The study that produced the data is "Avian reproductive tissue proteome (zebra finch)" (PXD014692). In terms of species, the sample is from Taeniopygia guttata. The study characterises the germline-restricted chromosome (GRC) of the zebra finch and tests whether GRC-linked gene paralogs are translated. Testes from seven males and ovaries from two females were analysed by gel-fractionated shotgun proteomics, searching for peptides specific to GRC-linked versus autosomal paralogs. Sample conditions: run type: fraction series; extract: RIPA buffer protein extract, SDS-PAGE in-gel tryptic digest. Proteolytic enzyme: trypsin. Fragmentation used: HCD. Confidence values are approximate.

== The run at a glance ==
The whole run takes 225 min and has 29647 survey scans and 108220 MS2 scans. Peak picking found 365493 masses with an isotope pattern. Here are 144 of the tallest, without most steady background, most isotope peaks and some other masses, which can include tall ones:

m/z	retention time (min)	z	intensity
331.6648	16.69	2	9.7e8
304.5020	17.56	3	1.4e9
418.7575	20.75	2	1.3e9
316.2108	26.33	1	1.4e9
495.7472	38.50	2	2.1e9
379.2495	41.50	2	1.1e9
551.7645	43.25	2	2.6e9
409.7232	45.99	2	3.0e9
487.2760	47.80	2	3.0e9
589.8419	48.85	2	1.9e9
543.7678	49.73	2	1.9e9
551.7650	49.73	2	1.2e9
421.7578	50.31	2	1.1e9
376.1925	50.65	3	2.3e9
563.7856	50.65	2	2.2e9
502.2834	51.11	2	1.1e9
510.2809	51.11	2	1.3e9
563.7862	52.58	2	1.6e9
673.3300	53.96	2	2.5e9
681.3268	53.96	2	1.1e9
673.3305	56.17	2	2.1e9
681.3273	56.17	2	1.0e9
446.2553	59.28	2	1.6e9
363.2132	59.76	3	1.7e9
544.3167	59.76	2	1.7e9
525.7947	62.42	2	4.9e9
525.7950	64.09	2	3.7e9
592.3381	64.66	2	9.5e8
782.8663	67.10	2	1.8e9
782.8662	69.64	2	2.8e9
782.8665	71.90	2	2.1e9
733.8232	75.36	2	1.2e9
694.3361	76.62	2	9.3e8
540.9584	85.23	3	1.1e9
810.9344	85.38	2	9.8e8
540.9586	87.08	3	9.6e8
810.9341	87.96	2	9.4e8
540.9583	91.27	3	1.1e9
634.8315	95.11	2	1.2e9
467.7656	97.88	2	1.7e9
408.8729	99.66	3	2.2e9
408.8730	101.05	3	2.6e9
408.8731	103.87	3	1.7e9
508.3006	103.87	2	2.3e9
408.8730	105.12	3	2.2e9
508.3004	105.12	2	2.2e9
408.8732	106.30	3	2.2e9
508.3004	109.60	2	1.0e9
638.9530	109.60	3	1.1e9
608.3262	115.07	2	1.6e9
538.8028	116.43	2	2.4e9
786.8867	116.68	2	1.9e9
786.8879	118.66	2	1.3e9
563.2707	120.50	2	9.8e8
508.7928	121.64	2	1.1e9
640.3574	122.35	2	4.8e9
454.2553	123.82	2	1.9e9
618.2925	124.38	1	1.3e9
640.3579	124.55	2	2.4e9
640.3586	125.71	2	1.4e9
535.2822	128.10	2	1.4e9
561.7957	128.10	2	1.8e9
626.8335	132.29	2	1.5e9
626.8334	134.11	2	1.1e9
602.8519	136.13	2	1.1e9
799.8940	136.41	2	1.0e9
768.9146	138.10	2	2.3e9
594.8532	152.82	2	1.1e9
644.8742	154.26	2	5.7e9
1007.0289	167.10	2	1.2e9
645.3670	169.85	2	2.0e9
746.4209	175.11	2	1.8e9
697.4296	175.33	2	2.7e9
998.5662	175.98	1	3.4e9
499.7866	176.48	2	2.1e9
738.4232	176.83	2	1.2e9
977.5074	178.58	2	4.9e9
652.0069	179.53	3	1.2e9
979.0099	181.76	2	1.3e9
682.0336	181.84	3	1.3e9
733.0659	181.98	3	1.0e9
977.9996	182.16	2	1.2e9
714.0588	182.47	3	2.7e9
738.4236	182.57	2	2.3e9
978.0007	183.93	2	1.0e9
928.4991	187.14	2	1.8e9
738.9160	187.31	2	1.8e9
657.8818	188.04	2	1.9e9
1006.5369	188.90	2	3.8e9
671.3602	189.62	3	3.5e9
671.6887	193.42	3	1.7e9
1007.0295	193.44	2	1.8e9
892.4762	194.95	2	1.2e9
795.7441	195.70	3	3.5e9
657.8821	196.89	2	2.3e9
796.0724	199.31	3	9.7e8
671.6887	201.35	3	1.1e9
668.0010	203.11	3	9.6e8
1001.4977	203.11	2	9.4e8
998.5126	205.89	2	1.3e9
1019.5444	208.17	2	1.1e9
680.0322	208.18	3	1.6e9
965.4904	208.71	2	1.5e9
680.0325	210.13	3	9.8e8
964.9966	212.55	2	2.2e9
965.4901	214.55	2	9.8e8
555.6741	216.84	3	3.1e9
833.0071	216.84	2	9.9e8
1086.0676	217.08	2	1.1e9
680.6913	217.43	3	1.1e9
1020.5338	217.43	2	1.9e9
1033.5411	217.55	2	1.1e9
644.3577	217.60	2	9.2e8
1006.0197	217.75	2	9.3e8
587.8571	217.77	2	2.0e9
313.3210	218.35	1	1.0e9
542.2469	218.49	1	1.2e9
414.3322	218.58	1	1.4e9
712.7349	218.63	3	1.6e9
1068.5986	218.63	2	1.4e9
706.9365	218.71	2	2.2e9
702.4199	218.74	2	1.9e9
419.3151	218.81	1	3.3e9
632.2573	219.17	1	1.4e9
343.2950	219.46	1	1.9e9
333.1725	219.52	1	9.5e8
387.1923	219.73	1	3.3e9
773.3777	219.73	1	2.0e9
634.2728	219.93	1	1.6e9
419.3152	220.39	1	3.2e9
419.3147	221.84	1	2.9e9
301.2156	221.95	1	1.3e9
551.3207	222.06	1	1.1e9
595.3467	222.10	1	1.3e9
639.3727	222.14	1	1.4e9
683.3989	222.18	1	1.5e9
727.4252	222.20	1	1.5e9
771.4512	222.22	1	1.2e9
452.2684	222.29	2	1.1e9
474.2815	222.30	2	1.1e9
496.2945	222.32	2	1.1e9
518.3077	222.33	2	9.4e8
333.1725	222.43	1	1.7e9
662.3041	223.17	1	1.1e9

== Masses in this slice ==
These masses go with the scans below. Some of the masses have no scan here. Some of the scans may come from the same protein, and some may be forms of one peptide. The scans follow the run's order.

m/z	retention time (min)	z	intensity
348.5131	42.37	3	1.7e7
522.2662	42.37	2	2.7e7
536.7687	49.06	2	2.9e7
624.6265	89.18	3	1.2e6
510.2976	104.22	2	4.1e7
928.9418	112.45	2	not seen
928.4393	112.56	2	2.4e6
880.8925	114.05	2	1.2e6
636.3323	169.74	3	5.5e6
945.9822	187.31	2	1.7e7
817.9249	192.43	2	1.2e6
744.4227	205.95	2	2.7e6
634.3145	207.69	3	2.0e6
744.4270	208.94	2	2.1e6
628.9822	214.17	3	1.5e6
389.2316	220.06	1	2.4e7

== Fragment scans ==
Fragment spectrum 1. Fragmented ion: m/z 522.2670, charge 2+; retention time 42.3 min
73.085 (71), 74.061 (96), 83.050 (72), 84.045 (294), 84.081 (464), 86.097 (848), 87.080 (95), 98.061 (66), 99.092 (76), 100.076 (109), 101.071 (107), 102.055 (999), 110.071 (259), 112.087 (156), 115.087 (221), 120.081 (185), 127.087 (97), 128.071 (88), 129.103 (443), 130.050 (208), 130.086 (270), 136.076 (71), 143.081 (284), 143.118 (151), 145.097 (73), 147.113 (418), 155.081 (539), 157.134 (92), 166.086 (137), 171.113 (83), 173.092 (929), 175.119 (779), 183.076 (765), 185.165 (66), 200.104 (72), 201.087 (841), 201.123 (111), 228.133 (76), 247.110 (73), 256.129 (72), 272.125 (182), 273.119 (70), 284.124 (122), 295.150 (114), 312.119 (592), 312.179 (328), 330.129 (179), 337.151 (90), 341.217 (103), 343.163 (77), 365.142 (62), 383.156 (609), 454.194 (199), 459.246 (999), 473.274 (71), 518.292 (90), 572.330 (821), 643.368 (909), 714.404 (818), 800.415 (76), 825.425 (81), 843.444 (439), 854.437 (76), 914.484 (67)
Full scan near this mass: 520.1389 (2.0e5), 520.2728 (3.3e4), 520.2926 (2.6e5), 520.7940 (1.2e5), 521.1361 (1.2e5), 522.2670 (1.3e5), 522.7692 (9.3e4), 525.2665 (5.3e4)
Possible identities:
* EAEAAIFHR (99%)
Source protein: Pyruvate kinase (PKM, A0A674G9S6)
Fragment assignments: immonium E-H2O at 84.045 | immonium L/I at 86.097 | a1 at 102.055 | immonium H at 110.071 | immonium R-NH3 at 112.087 | internal AA-CO at 115.087 | immonium F at 120.081 | internal AA at 143.081 | a2 at 173.092 | y1 at 175.119 | b2-H2O at 183.076 | b2 at 201.087 | internal AEA at 272.125 | y2-NH3 at 295.150 | b3-H2O at 312.119 | y2 at 312.179 | b3 at 330.129 | internal AEAA at 343.163 | b4-H2O at 383.156 | b5-H2O at 454.194 | y3 at 459.246 | y4 at 572.330 | y5 at 643.368 | y6 at 714.404 | y7 at 843.444 | y8 at 914.484

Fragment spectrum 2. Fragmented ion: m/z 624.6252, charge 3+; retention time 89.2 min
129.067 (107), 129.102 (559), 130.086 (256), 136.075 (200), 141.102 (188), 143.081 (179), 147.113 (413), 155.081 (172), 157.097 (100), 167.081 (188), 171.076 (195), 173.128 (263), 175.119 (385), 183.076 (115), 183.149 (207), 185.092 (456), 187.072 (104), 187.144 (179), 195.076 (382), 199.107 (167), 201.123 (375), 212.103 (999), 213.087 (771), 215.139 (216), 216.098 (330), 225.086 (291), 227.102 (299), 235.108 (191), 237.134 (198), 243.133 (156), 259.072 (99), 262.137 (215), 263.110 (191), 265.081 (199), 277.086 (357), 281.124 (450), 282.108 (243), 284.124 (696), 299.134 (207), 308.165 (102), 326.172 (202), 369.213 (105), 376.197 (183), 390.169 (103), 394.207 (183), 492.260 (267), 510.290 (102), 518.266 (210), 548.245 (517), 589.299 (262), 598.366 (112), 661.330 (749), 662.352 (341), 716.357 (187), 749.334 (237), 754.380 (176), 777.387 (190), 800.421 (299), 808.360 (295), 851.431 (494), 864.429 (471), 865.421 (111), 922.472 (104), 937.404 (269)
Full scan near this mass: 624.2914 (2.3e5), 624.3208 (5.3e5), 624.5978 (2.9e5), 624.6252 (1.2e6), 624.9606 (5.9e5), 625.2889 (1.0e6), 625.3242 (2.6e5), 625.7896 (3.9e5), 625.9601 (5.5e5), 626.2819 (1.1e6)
Possible identities:
* RFDEIM(ox)EASDGIM(ox)VAR (99%)
Source protein: Pyruvate kinase (PKM, A0A674G9S6)
Fragment assignments: y1 at 175.119 | y4 at 492.260 | b4 at 548.245 | y6-CH4SO at 598.366 | b5 at 661.330 | y6 at 662.352 | y7 at 777.387 | y8-CH4SO at 800.421 | b6 at 808.360 | y8 at 864.429 | b7 at 937.404

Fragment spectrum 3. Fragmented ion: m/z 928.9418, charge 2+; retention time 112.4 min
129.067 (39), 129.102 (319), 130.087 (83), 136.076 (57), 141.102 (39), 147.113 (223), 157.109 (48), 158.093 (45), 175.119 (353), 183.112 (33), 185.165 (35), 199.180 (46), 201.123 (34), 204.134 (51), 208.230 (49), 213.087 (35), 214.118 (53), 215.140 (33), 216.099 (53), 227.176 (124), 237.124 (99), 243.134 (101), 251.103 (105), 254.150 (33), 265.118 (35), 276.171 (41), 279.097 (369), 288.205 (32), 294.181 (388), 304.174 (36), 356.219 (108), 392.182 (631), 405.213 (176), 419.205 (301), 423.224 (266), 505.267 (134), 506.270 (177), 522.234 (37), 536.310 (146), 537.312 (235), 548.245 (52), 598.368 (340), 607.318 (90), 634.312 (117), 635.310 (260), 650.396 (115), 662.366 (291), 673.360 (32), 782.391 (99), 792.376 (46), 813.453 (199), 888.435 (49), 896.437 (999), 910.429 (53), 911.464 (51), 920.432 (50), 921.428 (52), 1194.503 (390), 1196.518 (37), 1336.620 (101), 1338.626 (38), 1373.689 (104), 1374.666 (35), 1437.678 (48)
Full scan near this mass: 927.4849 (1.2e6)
Possible identities:
* RFDEIMEASDGIM(ox)VAR as its M+1 isotope (70%)
Source protein: Pyruvate kinase (PKM, A0A674G9S6), if the peptide is right
Fragment assignments: y1-H2O at 157.109 | y1-NH3 at 158.093 | y1 at 175.119 | b2 at 304.174 | b3 at 419.205 | b4 at 548.245 | y6-CH4SO at 598.368 | y6 at 662.366 | b6 at 792.376 | prec-CH4SO++ at 896.437 | b7 at 921.428 | b10 at 1194.503 | y13 at 1437.678

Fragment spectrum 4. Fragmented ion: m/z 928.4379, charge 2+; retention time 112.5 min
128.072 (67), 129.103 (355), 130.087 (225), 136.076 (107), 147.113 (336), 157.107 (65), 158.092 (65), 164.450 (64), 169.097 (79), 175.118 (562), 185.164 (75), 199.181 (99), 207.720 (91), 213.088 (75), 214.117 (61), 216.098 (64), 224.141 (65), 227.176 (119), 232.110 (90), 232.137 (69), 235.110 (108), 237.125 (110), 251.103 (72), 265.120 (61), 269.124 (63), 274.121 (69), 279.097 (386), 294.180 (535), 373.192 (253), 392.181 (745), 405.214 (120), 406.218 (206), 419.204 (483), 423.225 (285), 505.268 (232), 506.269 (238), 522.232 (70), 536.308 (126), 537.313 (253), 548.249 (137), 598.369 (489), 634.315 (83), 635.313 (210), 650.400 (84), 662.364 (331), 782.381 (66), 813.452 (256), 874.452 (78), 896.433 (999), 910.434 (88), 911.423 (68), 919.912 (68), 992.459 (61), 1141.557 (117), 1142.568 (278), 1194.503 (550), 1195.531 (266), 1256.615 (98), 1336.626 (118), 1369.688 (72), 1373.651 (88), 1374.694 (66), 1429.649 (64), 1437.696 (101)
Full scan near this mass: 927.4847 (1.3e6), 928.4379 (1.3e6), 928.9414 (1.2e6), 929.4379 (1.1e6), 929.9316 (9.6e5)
Against scan 2, the neutral mass is about 15.99 Da lighter. Recurring here: scan 2's b4, y1 and y6.
Possible identities:
* RFDEIMEASDGIM(ox)VAR (90%)
Source protein: Pyruvate kinase (PKM, A0A674G9S6)
Fragment assignments: y1-H2O at 157.107 | y1-NH3 at 158.092 | y1 at 175.118 | b3 at 419.204 | b4 at 548.249 | y6-CH4SO at 598.369 | y6 at 662.364 | prec-CH4SO++ at 896.433 | prec-NH3++ at 919.912 | b8 at 992.459 | b10 at 1194.503 | y11 at 1195.531 | y13 at 1437.696

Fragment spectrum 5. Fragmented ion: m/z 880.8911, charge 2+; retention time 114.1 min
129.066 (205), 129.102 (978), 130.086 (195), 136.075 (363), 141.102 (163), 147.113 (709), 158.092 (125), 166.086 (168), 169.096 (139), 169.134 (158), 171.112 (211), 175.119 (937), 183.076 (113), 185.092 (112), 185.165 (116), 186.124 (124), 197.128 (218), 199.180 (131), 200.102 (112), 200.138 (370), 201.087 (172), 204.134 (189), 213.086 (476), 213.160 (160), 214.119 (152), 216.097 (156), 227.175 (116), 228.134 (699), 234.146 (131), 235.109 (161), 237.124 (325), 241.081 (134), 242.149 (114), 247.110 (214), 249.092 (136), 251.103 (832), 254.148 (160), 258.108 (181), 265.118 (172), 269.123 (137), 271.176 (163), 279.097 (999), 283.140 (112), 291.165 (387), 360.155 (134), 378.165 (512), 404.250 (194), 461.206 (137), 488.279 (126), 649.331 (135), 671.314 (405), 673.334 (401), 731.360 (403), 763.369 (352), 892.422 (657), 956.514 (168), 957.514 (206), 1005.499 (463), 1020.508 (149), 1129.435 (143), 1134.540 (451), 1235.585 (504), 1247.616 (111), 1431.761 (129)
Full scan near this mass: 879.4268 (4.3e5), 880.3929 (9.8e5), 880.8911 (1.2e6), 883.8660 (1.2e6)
Possible identities:
* DYVM(ox)TEIENGGMLGSK as its M+1 isotope (90%)
Source protein: Pyruvate kinase (PKM, A0A674G9S6)
Fragment assignments: y1-H2O at 129.102 | y1-NH3 at 130.086 | immonium Y at 136.075 | y1 at 147.113 | y2 at 234.146 | a2 at 251.103 | b2 at 279.097 | y3 at 291.165 | b3-H2O at 360.155 | b3 at 378.165 | y4 at 404.250 | y7 at 649.331 | y8 at 763.369 | y9 at 892.422 | y10 at 1005.499 | y11 at 1134.540 | y12 at 1235.585

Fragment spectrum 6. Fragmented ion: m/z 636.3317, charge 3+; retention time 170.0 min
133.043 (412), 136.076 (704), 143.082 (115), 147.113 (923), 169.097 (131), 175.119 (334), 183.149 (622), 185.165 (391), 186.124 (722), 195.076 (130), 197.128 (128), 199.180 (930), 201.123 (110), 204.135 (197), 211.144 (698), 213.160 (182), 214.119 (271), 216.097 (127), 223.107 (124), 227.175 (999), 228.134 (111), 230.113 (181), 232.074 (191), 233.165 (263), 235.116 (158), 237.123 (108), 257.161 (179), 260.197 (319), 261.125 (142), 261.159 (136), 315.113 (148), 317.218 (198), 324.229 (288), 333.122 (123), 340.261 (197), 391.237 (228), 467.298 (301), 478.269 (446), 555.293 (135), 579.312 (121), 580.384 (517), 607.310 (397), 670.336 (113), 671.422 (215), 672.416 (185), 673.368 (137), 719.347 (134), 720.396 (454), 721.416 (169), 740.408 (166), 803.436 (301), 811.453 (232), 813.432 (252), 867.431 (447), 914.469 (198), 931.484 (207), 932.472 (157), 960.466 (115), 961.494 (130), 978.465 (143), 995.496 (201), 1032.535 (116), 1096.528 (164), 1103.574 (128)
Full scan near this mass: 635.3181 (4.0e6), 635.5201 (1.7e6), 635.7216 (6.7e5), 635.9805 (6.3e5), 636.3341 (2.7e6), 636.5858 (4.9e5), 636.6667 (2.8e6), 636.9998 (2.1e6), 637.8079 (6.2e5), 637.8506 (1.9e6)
Possible identities:
* AGKPIIC(cam)ATQM(ox)LESMIK (99%)
Source protein: Pyruvate kinase (PKM, A0A674G9S6)
Fragment assignments: immonium C(cam) at 133.043 | y1 at 147.113 | b4-NH3++ at 169.097 | b3 at 257.161 | y2 at 260.197 | internal C(cam)AT-H2O at 315.113 | internal PII at 324.229 | internal C(cam)AT at 333.122 | y3 at 391.237 | b5 at 467.298 | y4 at 478.269 | internal PIIC(cam)A at 555.293 | b6 at 580.384 | y5 at 607.310 | y6 at 720.396 | b7 at 740.408 | y7-CH4SO at 803.436 | b8 at 811.453 | y7 at 867.431 | y8-NH3 at 978.465 | y8 at 995.496 | y9-CH4SO at 1032.535 | y9 at 1096.528 | y10-CH4SO at 1103.574

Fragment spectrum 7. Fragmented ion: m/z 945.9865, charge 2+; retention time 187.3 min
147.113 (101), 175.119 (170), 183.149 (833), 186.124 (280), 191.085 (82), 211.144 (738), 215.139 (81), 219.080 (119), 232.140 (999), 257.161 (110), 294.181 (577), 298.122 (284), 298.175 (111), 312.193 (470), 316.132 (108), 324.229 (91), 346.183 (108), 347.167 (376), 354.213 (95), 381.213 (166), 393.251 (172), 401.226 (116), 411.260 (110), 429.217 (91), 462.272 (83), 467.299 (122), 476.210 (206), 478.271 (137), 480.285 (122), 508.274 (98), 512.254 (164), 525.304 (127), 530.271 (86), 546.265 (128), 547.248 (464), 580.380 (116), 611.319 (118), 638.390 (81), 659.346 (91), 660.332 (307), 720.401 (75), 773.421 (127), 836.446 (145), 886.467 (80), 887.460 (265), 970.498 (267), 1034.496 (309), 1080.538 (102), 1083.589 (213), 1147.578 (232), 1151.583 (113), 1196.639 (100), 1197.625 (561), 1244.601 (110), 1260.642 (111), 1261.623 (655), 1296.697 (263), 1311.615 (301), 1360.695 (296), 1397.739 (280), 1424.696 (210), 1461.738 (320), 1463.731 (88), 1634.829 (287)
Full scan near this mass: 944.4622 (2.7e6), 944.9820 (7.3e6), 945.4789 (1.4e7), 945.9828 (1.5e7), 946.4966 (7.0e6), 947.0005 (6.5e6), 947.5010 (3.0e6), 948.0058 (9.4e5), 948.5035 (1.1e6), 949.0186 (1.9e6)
Compared with scan 6, the neutral mass is about 16.01 Da lighter. Shared peaks include scan 6's b3, b5, b6, y1, y4 and y6.
Possible identities:
* AGKPIIC(cam)ATQMLESMIK (90%)
Source protein: Pyruvate kinase (PKM, A0A674G9S6)
Fragment assignments: y1 at 147.113 | b3 at 257.161 | b4 at 354.213 | b5 at 467.299 | y4 at 478.271 | b6 at 580.380 | y6 at 720.401 | y9 at 1080.538 | y10 at 1151.583 | y11 at 1311.615 | y12 at 1424.696 | y14 at 1634.829

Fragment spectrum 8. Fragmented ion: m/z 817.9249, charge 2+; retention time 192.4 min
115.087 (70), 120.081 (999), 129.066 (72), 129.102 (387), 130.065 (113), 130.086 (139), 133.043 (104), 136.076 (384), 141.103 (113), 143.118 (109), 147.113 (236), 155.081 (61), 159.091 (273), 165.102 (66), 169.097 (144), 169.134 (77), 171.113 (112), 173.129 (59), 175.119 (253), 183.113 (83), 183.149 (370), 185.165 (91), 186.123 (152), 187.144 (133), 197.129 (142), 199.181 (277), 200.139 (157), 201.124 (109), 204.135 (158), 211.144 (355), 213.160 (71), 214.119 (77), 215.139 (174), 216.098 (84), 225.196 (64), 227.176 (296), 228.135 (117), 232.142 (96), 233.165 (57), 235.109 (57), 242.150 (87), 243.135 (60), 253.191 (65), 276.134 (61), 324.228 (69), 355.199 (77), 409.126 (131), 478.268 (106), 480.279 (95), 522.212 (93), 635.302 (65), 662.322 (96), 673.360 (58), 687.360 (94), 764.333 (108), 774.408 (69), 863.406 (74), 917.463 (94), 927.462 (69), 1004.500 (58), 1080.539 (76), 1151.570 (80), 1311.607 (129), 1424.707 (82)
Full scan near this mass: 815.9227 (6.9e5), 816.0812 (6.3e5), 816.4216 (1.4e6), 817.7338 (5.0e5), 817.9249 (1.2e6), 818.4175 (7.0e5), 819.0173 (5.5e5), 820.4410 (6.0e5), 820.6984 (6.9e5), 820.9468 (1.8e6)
Relative to scan 7, this peptide measures about 256.12 Da lighter. The peaks in common include scan 7's y1, y4, y9, y10, y11 and y12.
Possible identities:
* PIIC(cam)ATQMLESMIK (85%)
Source protein: Pyruvate kinase (PKM, A0A674G9S6)
Fragment assignments: y1-H2O at 129.102 | y1-NH3 at 130.086 | immonium C(cam) at 133.043 | y1 at 147.113 | a2 at 183.149 | b2 at 211.144 | b3 at 324.228 | y4 at 478.268 | y9 at 1080.539 | y10 at 1151.570 | y11 at 1311.607 | y12 at 1424.707

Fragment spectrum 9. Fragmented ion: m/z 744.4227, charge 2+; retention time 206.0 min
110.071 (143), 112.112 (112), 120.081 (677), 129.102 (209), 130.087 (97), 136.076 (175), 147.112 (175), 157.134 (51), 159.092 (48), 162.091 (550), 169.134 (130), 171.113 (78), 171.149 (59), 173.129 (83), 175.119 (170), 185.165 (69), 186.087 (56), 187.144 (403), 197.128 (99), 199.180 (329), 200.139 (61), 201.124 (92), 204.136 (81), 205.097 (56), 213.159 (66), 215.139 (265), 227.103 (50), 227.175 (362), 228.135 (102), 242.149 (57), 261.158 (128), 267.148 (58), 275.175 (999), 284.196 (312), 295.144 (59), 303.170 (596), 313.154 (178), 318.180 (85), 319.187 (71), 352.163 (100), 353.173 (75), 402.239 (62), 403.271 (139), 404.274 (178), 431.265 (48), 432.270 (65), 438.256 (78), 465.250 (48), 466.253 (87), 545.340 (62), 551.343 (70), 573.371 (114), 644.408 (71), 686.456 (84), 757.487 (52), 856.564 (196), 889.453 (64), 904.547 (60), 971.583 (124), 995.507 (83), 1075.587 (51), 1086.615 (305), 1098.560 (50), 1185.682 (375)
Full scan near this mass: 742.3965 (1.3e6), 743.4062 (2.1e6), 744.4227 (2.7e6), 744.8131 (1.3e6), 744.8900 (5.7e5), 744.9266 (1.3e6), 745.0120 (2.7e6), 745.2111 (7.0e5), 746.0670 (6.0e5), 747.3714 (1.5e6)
Possible identities:
* (+26)-IYVDDGLISLVVR (75%)
Source protein: Pyruvate kinase (PKM, A0A674G9S6), if the peptide is right
Fragment assignments: a1 at 112.112 | immonium Y at 136.076 | y1 at 175.119 | a2 at 275.175 | internal GLI at 284.196 | b2 at 303.170 | b3 at 402.239 | y5 at 573.371 | y6 at 686.456 | y8 at 856.564 | y9 at 971.583 | y10 at 1086.615 | y11 at 1185.682

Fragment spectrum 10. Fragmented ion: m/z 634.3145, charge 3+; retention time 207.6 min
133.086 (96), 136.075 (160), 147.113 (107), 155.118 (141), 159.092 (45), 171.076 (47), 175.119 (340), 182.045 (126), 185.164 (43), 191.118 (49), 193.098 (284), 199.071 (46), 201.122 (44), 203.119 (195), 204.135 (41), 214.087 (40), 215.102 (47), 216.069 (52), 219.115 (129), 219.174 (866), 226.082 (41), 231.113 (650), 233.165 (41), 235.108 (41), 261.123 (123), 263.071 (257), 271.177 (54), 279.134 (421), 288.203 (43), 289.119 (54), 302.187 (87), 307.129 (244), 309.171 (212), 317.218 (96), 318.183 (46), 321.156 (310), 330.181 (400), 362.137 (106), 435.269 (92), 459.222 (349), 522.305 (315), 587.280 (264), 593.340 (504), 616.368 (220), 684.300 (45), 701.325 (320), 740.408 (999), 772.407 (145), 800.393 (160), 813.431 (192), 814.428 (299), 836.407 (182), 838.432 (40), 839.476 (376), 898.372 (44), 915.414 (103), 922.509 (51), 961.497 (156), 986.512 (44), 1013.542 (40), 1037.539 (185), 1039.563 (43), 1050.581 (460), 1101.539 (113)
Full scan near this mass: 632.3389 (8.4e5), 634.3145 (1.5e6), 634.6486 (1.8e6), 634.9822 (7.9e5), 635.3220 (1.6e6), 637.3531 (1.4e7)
Possible identities:
* (+26)-FGVEQNVDM(ox)VFASFIR (85%)
Source protein: Pyruvate kinase (PKM, A0A674G9S6)
Fragment assignments: y1 at 175.119 | internal FA-CO at 191.118 | a2 at 203.119 | internal VD at 215.102 | internal FA at 219.115 | b2 at 231.113 | internal SF at 235.108 | internal DM(ox) at 263.071 | y2-NH3 at 271.177 | y2 at 288.203 | a3 at 302.187 | internal VFA at 318.183 | b3 at 330.181 | internal VDM(ox) at 362.137 | y3 at 435.269 | b4 at 459.222 | y4 at 522.305 | b5 at 587.280 | y5 at 593.340 | b6-NH3 at 684.300 | b6 at 701.325 | y6 at 740.408 | b7 at 800.393 | y7 at 839.476 | b8 at 915.414 | y8-CH4SO at 922.509 | y8 at 986.512 | y9-CH4SO at 1037.539 | y9 at 1101.539

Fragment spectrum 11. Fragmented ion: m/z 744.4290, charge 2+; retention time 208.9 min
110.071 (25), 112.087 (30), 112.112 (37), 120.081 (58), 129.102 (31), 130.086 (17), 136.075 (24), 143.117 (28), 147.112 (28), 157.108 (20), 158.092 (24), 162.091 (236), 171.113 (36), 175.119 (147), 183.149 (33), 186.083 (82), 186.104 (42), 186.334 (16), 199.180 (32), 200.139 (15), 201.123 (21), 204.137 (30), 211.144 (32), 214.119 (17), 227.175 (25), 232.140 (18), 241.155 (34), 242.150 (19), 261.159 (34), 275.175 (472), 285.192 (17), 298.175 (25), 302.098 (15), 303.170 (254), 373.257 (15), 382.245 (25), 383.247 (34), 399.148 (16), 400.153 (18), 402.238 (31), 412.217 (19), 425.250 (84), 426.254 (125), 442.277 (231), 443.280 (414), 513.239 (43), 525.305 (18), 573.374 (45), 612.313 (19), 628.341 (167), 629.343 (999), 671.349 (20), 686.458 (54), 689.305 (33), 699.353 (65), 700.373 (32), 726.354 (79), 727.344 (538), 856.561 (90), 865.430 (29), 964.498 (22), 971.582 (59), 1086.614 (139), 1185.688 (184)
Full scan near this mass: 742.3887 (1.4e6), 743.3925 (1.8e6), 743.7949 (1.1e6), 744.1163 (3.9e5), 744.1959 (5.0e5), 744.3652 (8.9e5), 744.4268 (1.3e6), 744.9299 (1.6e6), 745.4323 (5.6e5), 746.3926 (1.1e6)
Possible identities:
* (+26)-IYVDDGLISLVVR (85%)
Source protein: Pyruvate kinase (PKM, A0A674G9S6)
Fragment assignments: immonium R-NH3 at 112.087 | a1 at 112.112 | immonium Y at 136.075 | y1-H2O at 157.108 | y1-NH3 at 158.092 | y1 at 175.119 | a2 at 275.175 | b2 at 303.170 | y3 at 373.257 | b3 at 402.238 | y5 at 573.374 | y6 at 686.458 | b6 at 689.305 | y8 at 856.561 | y9 at 971.582 | y10 at 1086.614 | y11 at 1185.688

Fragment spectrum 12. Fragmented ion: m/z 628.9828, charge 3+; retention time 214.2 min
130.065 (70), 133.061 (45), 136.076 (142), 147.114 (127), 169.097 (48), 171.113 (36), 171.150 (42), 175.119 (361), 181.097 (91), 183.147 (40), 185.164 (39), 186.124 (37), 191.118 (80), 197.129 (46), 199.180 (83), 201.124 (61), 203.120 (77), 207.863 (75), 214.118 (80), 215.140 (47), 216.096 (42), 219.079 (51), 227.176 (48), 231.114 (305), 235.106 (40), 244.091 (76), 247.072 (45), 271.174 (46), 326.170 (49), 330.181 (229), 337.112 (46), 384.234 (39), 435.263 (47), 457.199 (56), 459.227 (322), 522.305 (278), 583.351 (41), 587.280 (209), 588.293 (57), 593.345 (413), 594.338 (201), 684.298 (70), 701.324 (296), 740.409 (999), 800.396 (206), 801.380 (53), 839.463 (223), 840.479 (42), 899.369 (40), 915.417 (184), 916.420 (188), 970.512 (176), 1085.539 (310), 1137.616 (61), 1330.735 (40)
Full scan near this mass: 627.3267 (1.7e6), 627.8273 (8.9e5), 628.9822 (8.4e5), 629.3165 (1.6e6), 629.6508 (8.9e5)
Compared with scan 10, this peptide measures about 16.00 Da lighter. Recurring here: scan 10's b7, b8, y1, y3, y4, y5, y6 and y7. Shifted by that mass: that scan's y8 to 970.512, y9 to 1085.539.
Possible identities:
* (+26)-FGVEQNVDMVFASFIR (90%)
Source protein: Pyruvate kinase (PKM, A0A674G9S6)
Fragment assignments: y1 at 175.119 | internal NV-CO at 186.124 | a2 at 203.120 | internal NV at 214.118 | internal DM-CO at 219.079 | b2 at 231.114 | internal SF at 235.106 | internal DM at 247.072 | y2-NH3 at 271.174 | b3 at 330.181 | y3 at 435.263 | b4 at 459.227 | y4 at 522.305 | b5 at 587.280 | y5 at 593.345 | b6-NH3 at 684.298 | b6 at 701.324 | y6 at 740.409 | b7 at 800.396 | y7 at 839.463 | b8 at 915.417 | b8 13C at 916.420 | y8 at 970.512 | y9 at 1085.539

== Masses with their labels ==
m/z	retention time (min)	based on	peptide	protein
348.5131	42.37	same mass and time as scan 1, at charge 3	EAEAAIFHR	PKM
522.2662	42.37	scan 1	EAEAAIFHR	PKM
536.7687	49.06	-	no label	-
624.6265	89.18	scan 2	RFDEIM(ox)EASDGIM(ox)VAR	PKM
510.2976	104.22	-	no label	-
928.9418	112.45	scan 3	RFDEIMEASDGIM(ox)VAR as its M+1 isotope (uncertain)	PKM, if the peptide is right
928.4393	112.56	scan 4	RFDEIMEASDGIM(ox)VAR	PKM
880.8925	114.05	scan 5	DYVM(ox)TEIENGGMLGSK as its M+1 isotope	PKM
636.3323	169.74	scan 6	AGKPIIC(cam)ATQM(ox)LESMIK	PKM
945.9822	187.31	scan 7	AGKPIIC(cam)ATQMLESMIK	PKM
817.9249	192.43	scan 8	PIIC(cam)ATQMLESMIK	PKM
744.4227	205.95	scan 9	(+26)-IYVDDGLISLVVR (uncertain)	PKM, if the peptide is right
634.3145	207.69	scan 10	(+26)-FGVEQNVDM(ox)VFASFIR	PKM
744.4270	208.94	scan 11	(+26)-IYVDDGLISLVVR	PKM
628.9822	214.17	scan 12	(+26)-FGVEQNVDMVFASFIR	PKM
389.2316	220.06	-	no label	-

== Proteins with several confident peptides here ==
- Scans 1, 2, 4, 5, 6, 7, 8, 10, 11 and 12: 7 peptides of Pyruvate kinase (PKM, A0A674G9S6). These scans cover residues 198-210, 215-230, 255-270, 303-318, 344-360 and 408-416 of its 555 residues. Scans 3 and 9 may belong here too.